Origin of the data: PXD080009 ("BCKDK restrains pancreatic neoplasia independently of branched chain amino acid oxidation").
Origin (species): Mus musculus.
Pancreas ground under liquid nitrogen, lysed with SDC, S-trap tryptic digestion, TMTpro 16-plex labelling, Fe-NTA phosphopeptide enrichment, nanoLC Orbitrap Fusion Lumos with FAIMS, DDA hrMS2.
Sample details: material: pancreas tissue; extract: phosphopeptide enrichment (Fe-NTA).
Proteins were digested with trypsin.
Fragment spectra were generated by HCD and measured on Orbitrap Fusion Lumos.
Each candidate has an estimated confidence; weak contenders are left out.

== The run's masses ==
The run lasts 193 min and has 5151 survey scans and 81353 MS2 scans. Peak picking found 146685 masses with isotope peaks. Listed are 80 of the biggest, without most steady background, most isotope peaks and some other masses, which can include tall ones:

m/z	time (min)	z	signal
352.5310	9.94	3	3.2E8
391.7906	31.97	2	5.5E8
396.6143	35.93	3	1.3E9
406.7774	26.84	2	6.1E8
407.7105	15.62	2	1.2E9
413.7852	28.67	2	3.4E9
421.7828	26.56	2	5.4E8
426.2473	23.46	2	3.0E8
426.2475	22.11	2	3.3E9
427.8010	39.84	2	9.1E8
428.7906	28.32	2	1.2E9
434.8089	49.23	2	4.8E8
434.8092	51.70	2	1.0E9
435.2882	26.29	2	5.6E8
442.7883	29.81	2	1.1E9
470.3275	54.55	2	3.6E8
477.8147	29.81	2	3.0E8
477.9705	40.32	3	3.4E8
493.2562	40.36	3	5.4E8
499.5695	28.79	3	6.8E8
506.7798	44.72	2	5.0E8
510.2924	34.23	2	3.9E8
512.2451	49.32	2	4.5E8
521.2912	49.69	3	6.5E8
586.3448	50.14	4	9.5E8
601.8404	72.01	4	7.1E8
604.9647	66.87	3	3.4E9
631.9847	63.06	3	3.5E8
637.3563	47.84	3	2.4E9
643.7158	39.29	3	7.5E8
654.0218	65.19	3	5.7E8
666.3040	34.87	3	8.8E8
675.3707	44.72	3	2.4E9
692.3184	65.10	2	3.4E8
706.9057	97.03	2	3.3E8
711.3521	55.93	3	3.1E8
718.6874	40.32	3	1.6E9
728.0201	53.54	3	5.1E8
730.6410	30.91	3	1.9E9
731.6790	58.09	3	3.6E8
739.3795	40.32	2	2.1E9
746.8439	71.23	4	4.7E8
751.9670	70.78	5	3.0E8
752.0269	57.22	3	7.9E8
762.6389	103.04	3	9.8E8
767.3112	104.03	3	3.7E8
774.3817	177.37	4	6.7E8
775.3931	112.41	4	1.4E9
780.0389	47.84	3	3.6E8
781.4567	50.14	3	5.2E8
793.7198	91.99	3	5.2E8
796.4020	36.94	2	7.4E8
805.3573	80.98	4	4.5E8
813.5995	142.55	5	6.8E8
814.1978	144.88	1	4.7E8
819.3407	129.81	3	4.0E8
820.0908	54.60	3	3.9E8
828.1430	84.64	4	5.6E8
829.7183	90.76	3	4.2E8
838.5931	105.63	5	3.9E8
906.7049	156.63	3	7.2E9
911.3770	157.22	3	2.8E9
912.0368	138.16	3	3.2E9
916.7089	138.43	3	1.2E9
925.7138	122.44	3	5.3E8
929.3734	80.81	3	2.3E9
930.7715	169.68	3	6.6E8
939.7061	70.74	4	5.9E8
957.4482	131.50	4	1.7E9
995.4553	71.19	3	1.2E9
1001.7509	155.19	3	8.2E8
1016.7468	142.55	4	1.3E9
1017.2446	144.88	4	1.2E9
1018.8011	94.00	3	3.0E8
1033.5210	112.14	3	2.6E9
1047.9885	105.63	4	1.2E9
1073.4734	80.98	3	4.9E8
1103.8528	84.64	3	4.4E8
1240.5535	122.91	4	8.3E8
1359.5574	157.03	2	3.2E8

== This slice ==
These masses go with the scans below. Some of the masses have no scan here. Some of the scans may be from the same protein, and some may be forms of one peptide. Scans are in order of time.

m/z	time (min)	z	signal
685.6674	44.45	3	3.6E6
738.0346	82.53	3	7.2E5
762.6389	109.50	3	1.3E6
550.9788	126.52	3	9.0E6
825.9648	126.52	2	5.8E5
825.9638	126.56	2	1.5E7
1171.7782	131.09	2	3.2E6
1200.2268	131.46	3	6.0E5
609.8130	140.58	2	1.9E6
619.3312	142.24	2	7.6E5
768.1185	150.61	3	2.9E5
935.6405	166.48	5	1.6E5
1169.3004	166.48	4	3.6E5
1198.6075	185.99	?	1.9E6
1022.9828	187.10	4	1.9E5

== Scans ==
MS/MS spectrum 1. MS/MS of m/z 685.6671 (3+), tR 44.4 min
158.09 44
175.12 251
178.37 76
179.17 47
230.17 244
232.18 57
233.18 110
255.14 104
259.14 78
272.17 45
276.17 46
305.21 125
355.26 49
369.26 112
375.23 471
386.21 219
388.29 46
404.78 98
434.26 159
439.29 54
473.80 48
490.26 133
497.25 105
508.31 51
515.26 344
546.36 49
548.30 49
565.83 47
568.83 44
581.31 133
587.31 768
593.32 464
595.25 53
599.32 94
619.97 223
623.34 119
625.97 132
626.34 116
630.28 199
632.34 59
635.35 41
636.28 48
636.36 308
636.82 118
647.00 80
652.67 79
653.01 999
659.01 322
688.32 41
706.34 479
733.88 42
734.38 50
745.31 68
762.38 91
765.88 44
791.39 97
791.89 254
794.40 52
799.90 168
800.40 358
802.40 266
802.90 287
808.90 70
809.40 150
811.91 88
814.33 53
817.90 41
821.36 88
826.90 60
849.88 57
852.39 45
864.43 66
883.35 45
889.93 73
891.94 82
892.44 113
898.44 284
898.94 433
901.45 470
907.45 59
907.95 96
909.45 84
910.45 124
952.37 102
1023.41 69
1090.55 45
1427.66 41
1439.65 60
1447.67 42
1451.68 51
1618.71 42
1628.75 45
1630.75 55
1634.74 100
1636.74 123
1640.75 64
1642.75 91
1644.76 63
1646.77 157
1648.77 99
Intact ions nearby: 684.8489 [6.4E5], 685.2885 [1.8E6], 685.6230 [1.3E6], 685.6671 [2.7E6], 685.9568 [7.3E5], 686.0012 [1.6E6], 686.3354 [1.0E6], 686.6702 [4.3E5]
Likeliest peptide: [TMTpro]-EGGSK[TMTpro]S[Phospho]DSEDVTR, 65%; or [TMTpro]-EGGS[Phospho]K[TMTpro]SDSEDVTR, 35%
Too few site-determining ions to place the modification firmly.
Peak annotations, taking the likeliest candidate:
* 158.09 = y1-NH3
* 175.12 = y1
* 259.14 = y2-NH3
* 276.17 = y2
* 305.21 = cleaved tag
* 375.23 = y3
* 434.26 = b1
* 490.26 = y4
* 548.30 = b3
* 568.83 = b6-H3PO4²⁺
* 626.34 = b7-H3PO4²⁺
* 653.01 = parent-H3PO4³⁺
* 688.32 = y6-H2O
* 706.34 = y6
* 733.88 = y11-H3PO4²⁺
* 734.38 = b9-H3PO4²⁺
* 762.38 = y12-H3PO4²⁺
* 791.89 = b10-H3PO4²⁺
* 821.36 = y7

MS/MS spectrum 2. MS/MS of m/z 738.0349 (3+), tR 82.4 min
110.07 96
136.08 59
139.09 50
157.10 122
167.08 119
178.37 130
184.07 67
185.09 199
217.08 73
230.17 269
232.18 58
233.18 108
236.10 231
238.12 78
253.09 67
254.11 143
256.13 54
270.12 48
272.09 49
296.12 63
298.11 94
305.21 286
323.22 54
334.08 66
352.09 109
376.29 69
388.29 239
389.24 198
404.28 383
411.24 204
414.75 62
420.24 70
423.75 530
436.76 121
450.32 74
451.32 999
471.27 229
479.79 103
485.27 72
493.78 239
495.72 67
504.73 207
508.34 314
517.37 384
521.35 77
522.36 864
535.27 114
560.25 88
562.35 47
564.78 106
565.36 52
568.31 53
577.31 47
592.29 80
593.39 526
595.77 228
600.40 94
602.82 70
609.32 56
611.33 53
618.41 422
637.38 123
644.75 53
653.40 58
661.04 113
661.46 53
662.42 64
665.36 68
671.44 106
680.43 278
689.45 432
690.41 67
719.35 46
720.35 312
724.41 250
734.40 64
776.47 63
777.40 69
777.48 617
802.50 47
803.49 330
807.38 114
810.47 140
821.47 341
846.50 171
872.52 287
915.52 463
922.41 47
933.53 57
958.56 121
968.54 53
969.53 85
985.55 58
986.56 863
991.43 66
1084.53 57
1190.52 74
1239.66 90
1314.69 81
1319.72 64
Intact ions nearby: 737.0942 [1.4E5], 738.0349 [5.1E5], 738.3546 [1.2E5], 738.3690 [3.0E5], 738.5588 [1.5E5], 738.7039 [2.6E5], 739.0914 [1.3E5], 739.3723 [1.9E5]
Likeliest peptide: [TMTpro]-VLTANS[Phospho]NPSS[Phospho]PSAAK[TMTpro], 95%
Peak annotations:
* 157.10 = int(PS-CO)
* 167.08 = int(PS-H2O)
* 185.09 = int(PS)
* 238.12 = int(PSA-H2O)
* 256.13 = int(PSA)
* 305.21 = cleaved tag
* 334.08 = int(PSS[Phospho]-H2O)
* 352.09 = int(PSS[Phospho])
* 376.29 = a1
* 389.24 = y5²⁺
* 404.28 = b1
* 423.75 = y6-H3PO4²⁺
* 451.32 = y1
* 517.37 = b2
* 522.36 = y2
* 564.78 = y8²⁺
* 593.39 = y3
* 600.40 = b3-H2O
* 618.41 = b3
* 661.46 = a4
* 662.42 = y4-H2O
* 671.44 = b4-H2O
* 680.43 = y4
* 689.45 = b4
* 777.48 = y5
* 803.49 = b5
* 846.50 = y6-H3PO4
* 872.52 = b6-H3PO4
* 933.53 = y7-H3PO4
* 986.56 = b7-H3PO4
* 1084.53 = b7

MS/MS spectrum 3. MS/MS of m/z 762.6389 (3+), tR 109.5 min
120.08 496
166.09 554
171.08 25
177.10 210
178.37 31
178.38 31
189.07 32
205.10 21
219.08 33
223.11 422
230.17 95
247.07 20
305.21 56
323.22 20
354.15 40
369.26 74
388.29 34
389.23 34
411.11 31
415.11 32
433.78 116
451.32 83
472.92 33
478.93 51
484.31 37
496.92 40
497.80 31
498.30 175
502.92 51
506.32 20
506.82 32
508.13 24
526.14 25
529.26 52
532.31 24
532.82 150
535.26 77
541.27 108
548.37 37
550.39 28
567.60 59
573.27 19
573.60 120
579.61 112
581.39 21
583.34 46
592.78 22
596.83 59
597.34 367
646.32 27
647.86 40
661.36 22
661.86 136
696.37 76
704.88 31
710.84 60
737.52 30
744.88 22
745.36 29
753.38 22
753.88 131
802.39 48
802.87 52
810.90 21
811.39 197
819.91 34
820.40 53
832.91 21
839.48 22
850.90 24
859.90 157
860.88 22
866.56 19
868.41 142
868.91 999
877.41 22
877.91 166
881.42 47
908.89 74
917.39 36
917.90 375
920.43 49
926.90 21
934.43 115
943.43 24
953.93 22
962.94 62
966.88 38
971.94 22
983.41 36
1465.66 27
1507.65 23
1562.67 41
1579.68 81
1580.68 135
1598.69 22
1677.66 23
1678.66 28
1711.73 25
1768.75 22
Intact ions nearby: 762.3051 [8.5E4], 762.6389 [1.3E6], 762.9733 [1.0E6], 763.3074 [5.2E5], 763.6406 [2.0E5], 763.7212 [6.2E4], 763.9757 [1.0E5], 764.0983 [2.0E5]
Likeliest peptide: unassigned

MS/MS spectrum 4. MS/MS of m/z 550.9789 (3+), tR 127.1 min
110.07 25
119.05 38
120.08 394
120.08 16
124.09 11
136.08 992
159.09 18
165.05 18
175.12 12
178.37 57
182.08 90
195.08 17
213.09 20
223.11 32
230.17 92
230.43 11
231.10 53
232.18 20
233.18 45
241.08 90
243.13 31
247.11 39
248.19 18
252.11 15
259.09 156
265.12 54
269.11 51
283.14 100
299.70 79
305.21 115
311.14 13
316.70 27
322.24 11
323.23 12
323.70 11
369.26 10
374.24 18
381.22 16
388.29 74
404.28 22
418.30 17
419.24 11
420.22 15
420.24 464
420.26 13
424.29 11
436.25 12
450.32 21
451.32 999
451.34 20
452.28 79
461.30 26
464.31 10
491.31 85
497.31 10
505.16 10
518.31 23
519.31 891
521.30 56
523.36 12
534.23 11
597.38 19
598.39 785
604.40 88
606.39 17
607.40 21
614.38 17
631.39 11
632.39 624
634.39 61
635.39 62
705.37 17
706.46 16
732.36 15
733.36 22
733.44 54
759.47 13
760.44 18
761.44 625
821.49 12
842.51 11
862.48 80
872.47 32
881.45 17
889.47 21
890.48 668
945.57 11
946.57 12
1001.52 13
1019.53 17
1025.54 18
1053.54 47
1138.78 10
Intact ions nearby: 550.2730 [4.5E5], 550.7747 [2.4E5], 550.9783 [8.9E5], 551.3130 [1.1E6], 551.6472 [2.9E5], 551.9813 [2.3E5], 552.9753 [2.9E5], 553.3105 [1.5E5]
Likeliest peptide: [TMTpro]-DVIEEYFK[TMTpro], 99%
Peak annotations:
* 120.08 = imm F
* 136.08 = imm Y
* 231.10 = int(EE-CO)
* 241.08 = int(EE-H2O)
* 243.13 = int(IE)
* 259.09 = int(EE)
* 283.14 = int(YF-CO)
* 299.70 = y2²⁺
* 305.21 = cleaved tag
* 311.14 = int(YF)
* 420.24 = b1
* 451.32 = y1
* 491.31 = a2
* 519.31 = b2
* 598.39 = y2
* 604.40 = a3
* 614.38 = b3-H2O
* 632.39 = b3
* 733.44 = a4
* 761.44 = b4
* 862.48 = a5
* 872.47 = b5-H2O
* 890.48 = b5
* 1001.52 = y5-H2O
* 1019.53 = y5
* 1025.54 = a6
* 1053.54 = b6

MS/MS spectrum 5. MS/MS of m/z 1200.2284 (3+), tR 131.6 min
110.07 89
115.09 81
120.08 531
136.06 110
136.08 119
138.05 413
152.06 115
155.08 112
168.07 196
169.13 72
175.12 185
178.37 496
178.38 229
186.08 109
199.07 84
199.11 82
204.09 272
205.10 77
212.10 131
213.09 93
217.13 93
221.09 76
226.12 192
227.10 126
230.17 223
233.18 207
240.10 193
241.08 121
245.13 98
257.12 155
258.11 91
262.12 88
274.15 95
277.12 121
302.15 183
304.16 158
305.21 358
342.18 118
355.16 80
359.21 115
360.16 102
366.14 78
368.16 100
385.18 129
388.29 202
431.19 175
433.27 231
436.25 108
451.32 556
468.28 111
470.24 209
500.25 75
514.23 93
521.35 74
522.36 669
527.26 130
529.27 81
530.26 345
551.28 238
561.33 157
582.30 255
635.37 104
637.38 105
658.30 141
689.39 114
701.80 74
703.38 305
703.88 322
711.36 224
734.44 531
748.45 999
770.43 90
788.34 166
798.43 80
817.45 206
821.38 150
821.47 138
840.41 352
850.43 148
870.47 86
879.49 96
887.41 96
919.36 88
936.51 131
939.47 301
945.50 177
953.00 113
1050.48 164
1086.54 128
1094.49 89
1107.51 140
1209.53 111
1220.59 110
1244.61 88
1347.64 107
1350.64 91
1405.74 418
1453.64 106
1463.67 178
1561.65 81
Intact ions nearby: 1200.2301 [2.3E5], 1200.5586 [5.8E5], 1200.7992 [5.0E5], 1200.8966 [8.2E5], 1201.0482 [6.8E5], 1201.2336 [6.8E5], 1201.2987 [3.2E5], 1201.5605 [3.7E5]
Likeliest peptide: [TMTpro]-MDSS[Phospho]NTQGIENPGFETTPPFQGMPEAK[TMTpro], 50%; or [TMTpro]-MDS[Phospho]SNTQGIENPGFETTPPFQGMPEAK[TMTpro], 45%
Too few site-determining ions to place the modification firmly.
Peak annotations, taking the likeliest candidate:
* 120.08 = imm F
* 302.15 = int(PGF)
* 305.21 = cleaved tag
* 342.18 = int(PPF)
* 431.19 = int(PGFE)
* 436.25 = b1
* 451.32 = y1
* 470.24 = int(PPFQ)
* 522.36 = y2
* 527.26 = int(PPFQG)
* 551.28 = b2
* 658.30 = int(PPFQGM)
* 703.38 = y10²⁺
* 703.88 = y10²⁺+i
* 748.45 = y4
* 821.38 = b5-H3PO4
* 879.49 = y5
* 919.36 = b5
* 936.51 = y6
* 1050.48 = b7-H3PO4
* 1107.51 = b8-H3PO4
* 1220.59 = b9-H3PO4
* 1405.74 = y10
* 1463.67 = b11-H3PO4
* 1561.65 = b11

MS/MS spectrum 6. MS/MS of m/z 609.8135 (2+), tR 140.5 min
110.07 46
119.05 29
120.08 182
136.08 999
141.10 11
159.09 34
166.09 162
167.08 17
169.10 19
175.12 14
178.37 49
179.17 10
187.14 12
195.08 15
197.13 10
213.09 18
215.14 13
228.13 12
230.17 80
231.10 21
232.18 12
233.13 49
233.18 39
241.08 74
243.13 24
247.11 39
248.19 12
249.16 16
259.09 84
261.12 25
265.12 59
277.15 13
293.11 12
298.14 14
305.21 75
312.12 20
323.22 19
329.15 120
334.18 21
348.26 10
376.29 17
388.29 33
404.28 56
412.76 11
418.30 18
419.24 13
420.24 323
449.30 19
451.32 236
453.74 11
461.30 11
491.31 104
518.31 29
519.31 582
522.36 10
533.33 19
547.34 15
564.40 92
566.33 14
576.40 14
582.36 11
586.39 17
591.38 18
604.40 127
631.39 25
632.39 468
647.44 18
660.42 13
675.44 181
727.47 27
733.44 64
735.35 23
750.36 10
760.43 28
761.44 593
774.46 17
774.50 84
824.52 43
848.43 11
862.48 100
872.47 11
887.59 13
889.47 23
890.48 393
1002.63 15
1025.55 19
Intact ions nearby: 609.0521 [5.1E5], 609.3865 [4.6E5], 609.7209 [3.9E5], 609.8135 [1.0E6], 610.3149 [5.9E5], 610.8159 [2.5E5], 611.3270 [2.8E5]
Relative to scan 4, this peptide measures about 432.30 Da lighter. Recurring here: scan 4's b1, b2, b3, b4 and b5. Moved by the same mass: scan 4's y2 to 166.09 (y1 here).
Likeliest peptide: [TMTpro]-DVIEEYF, 95%
Peak annotations:
* 120.08 = imm F
* 136.08 = imm Y
* 166.09 = y1
* 215.14 = int(IE-CO)
* 231.10 = int(EE-CO)
* 241.08 = int(EE-H2O)
* 243.13 = int(IE)
* 259.09 = int(EE)
* 265.12 = int(EY-CO)
* 293.11 = int(EY)
* 305.21 = cleaved tag
* 329.15 = y2
* 420.24 = b1
* 491.31 = a2
* 519.31 = b2
* 604.40 = a3
* 632.39 = b3
* 733.44 = a4
* 761.44 = b4
* 862.48 = a5
* 872.47 = b5-H2O
* 890.48 = b5

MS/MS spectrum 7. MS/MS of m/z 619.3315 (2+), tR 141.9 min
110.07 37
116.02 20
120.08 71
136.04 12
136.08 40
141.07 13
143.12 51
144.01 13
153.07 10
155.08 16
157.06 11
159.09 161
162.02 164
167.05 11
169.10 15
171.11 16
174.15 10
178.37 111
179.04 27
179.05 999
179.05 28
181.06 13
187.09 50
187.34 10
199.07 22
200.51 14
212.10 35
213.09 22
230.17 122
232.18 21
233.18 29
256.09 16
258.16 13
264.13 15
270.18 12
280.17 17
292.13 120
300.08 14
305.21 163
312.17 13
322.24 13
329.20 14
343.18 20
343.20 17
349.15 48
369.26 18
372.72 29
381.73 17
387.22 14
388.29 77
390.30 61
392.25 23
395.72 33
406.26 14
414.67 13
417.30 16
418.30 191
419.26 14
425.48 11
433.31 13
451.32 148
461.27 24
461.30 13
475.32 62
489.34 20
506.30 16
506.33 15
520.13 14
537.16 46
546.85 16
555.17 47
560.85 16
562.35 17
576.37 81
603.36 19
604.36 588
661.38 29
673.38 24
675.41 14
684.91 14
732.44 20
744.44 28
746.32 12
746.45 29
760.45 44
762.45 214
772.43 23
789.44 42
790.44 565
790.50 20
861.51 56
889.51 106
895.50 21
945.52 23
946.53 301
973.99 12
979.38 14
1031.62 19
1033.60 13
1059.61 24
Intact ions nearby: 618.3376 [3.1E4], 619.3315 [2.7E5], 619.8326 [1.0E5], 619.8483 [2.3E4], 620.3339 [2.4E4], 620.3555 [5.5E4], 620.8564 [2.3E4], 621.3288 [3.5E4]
Likeliest peptide: [TMTpro]-LGEWVGLC[Carbamidomethyl], 99%
Peak annotations:
* 143.12 = int(GL-CO)
* 159.09 = imm W
* 171.11 = int(GL)
* 179.05 = y1
* 270.18 = int(VGL)
* 292.13 = y2
* 305.21 = cleaved tag
* 343.18 = int(WVG)
* 349.15 = y3
* 390.30 = a1
* 418.30 = b1
* 475.32 = b2
* 576.37 = a3
* 604.36 = b3
* 762.45 = a4
* 772.43 = b4-H2O
* 790.44 = b4
* 861.51 = a5
* 889.51 = b5
* 946.53 = b6
* 1031.62 = a7
* 1059.61 = b7

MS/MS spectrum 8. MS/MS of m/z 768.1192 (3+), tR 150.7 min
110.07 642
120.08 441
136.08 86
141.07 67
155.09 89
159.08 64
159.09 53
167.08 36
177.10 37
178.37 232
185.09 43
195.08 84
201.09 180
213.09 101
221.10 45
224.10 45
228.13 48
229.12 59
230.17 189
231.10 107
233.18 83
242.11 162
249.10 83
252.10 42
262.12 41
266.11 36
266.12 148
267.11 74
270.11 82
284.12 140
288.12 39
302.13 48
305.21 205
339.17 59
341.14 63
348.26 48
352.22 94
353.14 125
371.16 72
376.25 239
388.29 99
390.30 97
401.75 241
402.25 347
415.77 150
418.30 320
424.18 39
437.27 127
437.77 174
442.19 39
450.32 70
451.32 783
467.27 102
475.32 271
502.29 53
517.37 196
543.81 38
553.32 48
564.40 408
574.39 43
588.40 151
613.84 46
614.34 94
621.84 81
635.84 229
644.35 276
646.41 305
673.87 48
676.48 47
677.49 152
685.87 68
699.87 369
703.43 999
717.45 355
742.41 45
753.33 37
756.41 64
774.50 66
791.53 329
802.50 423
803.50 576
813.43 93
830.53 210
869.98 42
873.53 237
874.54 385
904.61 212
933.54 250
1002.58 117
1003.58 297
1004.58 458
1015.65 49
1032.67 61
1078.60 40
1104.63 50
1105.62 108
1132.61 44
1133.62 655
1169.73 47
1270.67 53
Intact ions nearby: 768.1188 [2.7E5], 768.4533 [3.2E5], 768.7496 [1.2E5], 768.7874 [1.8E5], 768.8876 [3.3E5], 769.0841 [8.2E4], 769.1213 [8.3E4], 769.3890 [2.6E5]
Likeliest peptide: [TMTpro]-LVEALCAEHQINLIK[TMTpro], 99%
Peak annotations:
* 110.07 = imm H
* 305.21 = cleaved tag
* 390.30 = a1
* 418.30 = b1
* 451.32 = y1
* 517.37 = b2
* 564.40 = y2
* 635.84 = b9²⁺
* 646.41 = b3
* 677.49 = y3
* 699.87 = b10²⁺
* 717.45 = b4
* 756.41 = b11²⁺
* 774.50 = y4-NH3
* 791.53 = y4
* 813.43 = b12²⁺
* 830.53 = b5
* 869.98 = b13²⁺
* 904.61 = y5
* 933.54 = b6
* 1004.58 = b7
* 1015.65 = y6-NH3
* 1032.67 = y6
* 1105.62 = a8
* 1133.62 = b8
* 1169.73 = y7
* 1270.67 = b9

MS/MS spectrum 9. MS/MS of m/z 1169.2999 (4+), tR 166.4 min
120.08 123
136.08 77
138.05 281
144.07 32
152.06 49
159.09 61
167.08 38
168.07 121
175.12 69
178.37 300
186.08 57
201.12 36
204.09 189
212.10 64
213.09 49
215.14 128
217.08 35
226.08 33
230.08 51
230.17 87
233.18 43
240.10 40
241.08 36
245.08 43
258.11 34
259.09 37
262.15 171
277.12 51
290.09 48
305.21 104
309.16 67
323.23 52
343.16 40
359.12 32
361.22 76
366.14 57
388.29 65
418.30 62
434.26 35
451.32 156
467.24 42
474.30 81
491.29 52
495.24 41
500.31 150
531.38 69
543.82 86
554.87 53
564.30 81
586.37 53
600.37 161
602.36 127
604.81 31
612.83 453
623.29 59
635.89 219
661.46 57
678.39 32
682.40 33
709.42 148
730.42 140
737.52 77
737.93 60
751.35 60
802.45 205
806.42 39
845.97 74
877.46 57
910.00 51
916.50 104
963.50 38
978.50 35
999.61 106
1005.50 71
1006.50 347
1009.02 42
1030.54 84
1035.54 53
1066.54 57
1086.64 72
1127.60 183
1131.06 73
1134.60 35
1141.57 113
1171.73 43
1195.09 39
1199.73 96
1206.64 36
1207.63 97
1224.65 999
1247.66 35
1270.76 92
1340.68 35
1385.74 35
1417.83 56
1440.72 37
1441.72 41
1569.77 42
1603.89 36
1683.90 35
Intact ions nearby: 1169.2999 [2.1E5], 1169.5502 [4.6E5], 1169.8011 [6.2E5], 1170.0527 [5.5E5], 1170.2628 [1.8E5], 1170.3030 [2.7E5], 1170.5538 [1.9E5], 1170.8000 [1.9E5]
Likeliest peptide: [TMTpro]-K[TMTpro]FDSIAFGESQS[Phospho]EDEQFENDLETDPPNWQQLVSR, 95%
Peak annotations:
* 120.08 = imm F
* 159.09 = imm W
* 175.12 = y1
* 201.12 = int(SI)
* 212.10 = int(PN)
* 213.09 = int(DP)
* 217.08 = int(ES)
* 230.08 = int(ND)
* 240.10 = int(EQ-H2O)
* 245.08 = int(ED)
* 258.11 = int(EQ)
* 262.15 = y2
* 277.12 = int(FE)
* 305.21 = cleaved tag
* 309.16 = int(PPN)
* 343.16 = int(NDL)
* 359.12 = int(END)
* 361.22 = y3
* 474.30 = y4
* 495.24 = int(PPNW)
* 500.31 = b3²⁺
* 543.82 = b4²⁺
* 564.30 = y9²⁺
* 600.37 = b5²⁺
* 602.36 = y5
* 612.83 = y10²⁺
* 623.29 = int(PPNWQ)
* 635.89 = b6²⁺
* 709.42 = b7²⁺
* 730.42 = y6
* 737.52 = b1
* 737.93 = b8²⁺
* 751.35 = int(PPNWQQ)
* 802.45 = b9²⁺
* 845.97 = b10²⁺
* 910.00 = b11²⁺
* 916.50 = y7
* 999.61 = b3
* 1009.02 = b13-H3PO4²⁺
* 1030.54 = y8
* 1066.54 = b14-H3PO4²⁺
* 1086.64 = b4
* 1127.60 = y9
* 1131.06 = b15-H3PO4²⁺
* 1171.73 = a5
* 1195.09 = b16-H3PO4²⁺
* 1199.73 = b5
* 1206.64 = y10-H2O
* 1207.63 = y10-NH3
* 1224.65 = y10
* 1270.76 = b6
* 1417.83 = b7
* 1440.72 = y12
* 1441.72 = y12+i
* 1569.77 = y13
* 1603.89 = b9

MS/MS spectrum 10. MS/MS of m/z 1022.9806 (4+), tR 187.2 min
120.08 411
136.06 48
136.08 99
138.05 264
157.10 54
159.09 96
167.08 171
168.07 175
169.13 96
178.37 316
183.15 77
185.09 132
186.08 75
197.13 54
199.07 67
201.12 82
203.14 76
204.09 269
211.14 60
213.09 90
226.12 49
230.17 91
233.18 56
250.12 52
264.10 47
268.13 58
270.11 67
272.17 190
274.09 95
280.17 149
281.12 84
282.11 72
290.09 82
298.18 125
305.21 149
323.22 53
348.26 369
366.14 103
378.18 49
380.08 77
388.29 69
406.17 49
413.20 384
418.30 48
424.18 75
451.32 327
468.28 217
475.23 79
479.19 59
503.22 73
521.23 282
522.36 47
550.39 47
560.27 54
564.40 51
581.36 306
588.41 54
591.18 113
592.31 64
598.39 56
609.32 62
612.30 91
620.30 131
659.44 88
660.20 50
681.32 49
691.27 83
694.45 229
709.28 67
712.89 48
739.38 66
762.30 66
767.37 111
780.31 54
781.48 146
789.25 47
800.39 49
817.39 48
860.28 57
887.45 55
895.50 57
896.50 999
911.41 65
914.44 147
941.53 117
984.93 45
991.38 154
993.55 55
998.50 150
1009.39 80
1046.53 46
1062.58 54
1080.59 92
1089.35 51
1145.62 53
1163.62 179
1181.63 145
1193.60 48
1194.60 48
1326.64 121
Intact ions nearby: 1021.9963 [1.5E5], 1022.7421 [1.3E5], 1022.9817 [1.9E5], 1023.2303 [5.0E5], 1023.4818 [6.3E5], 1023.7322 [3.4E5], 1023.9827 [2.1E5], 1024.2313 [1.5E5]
Likeliest peptide: [TMTpro]-YLLSDPSTPLS[Phospho]PPGPGDVFFPSLDPVPDS[Phospho]PNSEAI, 45%; or [TMTpro]-YLLSDPSTPLS[Phospho]PPGPGDVFFPSLDPVPDSPNS[Phospho]EAI, 20%; or [TMTpro]-YLLSDPSTPLSPPGPGDVFFPS[Phospho]LDPVPDS[Phospho]PNSEAI, 10%; or [TMTpro]-YLLSDPSTPLSPPGPGDVFFPSLDPVPDS[Phospho]PNS[Phospho]EAI, 5%
Too few site-determining ions to place the modification firmly.
Peak annotations, taking the likeliest candidate:
* 120.08 = imm F
* 136.08 = imm Y
* 203.14 = y2
* 270.11 = int(PGD)
* 280.17 = int(PSL-H2O)
* 298.18 = int(PSL)
* 305.21 = cleaved tag
* 380.08 = int(PDS[Phospho])
* 413.20 = int(LSDP)
* 424.18 = int(PGPGD)
* 468.28 = b1
* 479.19 = int(TPLS[Phospho])
* 521.23 = int(PPGPGD)
* 581.36 = b2
* 591.18 = int(PDS[Phospho]PN)
* 609.32 = int(PSLDPV)
* 612.30 = y6-H2O
* 694.45 = b3
* 781.48 = b4
* 896.50 = b5
* 911.41 = y9-H3PO4
* 991.38 = y9-H2O
* 993.55 = b6
* 1009.39 = y9
* 1062.58 = b7-H2O
* 1080.59 = b7
* 1163.62 = b8-H2O
* 1181.63 = b8

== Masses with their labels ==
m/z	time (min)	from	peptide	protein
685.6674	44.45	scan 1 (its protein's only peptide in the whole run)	[TMTpro]-EGGSK[TMTpro]S[Phospho]DSEDVTR (site uncertain)	Meis1 (rests on one peptide)
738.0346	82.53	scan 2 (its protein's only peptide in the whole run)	[TMTpro]-VLTANS[Phospho]NPSS[Phospho]PSAAK[TMTpro]	Mrgbp (rests on one peptide)
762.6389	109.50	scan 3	unlabelled	-
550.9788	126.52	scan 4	[TMTpro]-DVIEEYFK[TMTpro]	Rps12
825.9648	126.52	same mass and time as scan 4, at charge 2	[TMTpro]-DVIEEYFK[TMTpro]	Rps12
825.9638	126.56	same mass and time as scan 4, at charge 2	[TMTpro]-DVIEEYFK[TMTpro]	Rps12
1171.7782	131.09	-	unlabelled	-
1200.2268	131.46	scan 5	[TMTpro]-MDSS[Phospho]NTQGIENPGFETTPPFQGMPEAK[TMTpro] (site uncertain)	Vsir
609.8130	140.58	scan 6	[TMTpro]-DVIEEYF	Rps12
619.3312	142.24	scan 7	[TMTpro]-LGEWVGLC[Carbamidomethyl]	Rps12
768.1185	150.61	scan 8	[TMTpro]-LVEALCAEHQINLIK[TMTpro]	Rps12
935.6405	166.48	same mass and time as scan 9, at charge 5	[TMTpro]-K[TMTpro]FDSIAFGESQS[Phospho]EDEQFENDLETDPPNWQQLVSR	Arhgef12
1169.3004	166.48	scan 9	[TMTpro]-K[TMTpro]FDSIAFGESQS[Phospho]EDEQFENDLETDPPNWQQLVSR	Arhgef12
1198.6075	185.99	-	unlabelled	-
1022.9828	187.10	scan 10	[TMTpro]-YLLSDPSTPLS[Phospho]PPGPGDVFFPSLDPVPDS[Phospho]PNSEAI (site uncertain)	Vsir

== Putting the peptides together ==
- Scans 4, 6, 7 and 8: 4 peptides of Small ribosomal subunit protein eS12 (Rps12, P63323). These scans cover residues 64-78, 85-92 and 122-129 of its 132 residues.
- Scans 5 and 10: 2 peptides of V-set immunoregulatory receptor (Vsir, A0A171EBK7). These scans cover residues 230-256 and 275-309 of its 309 residues.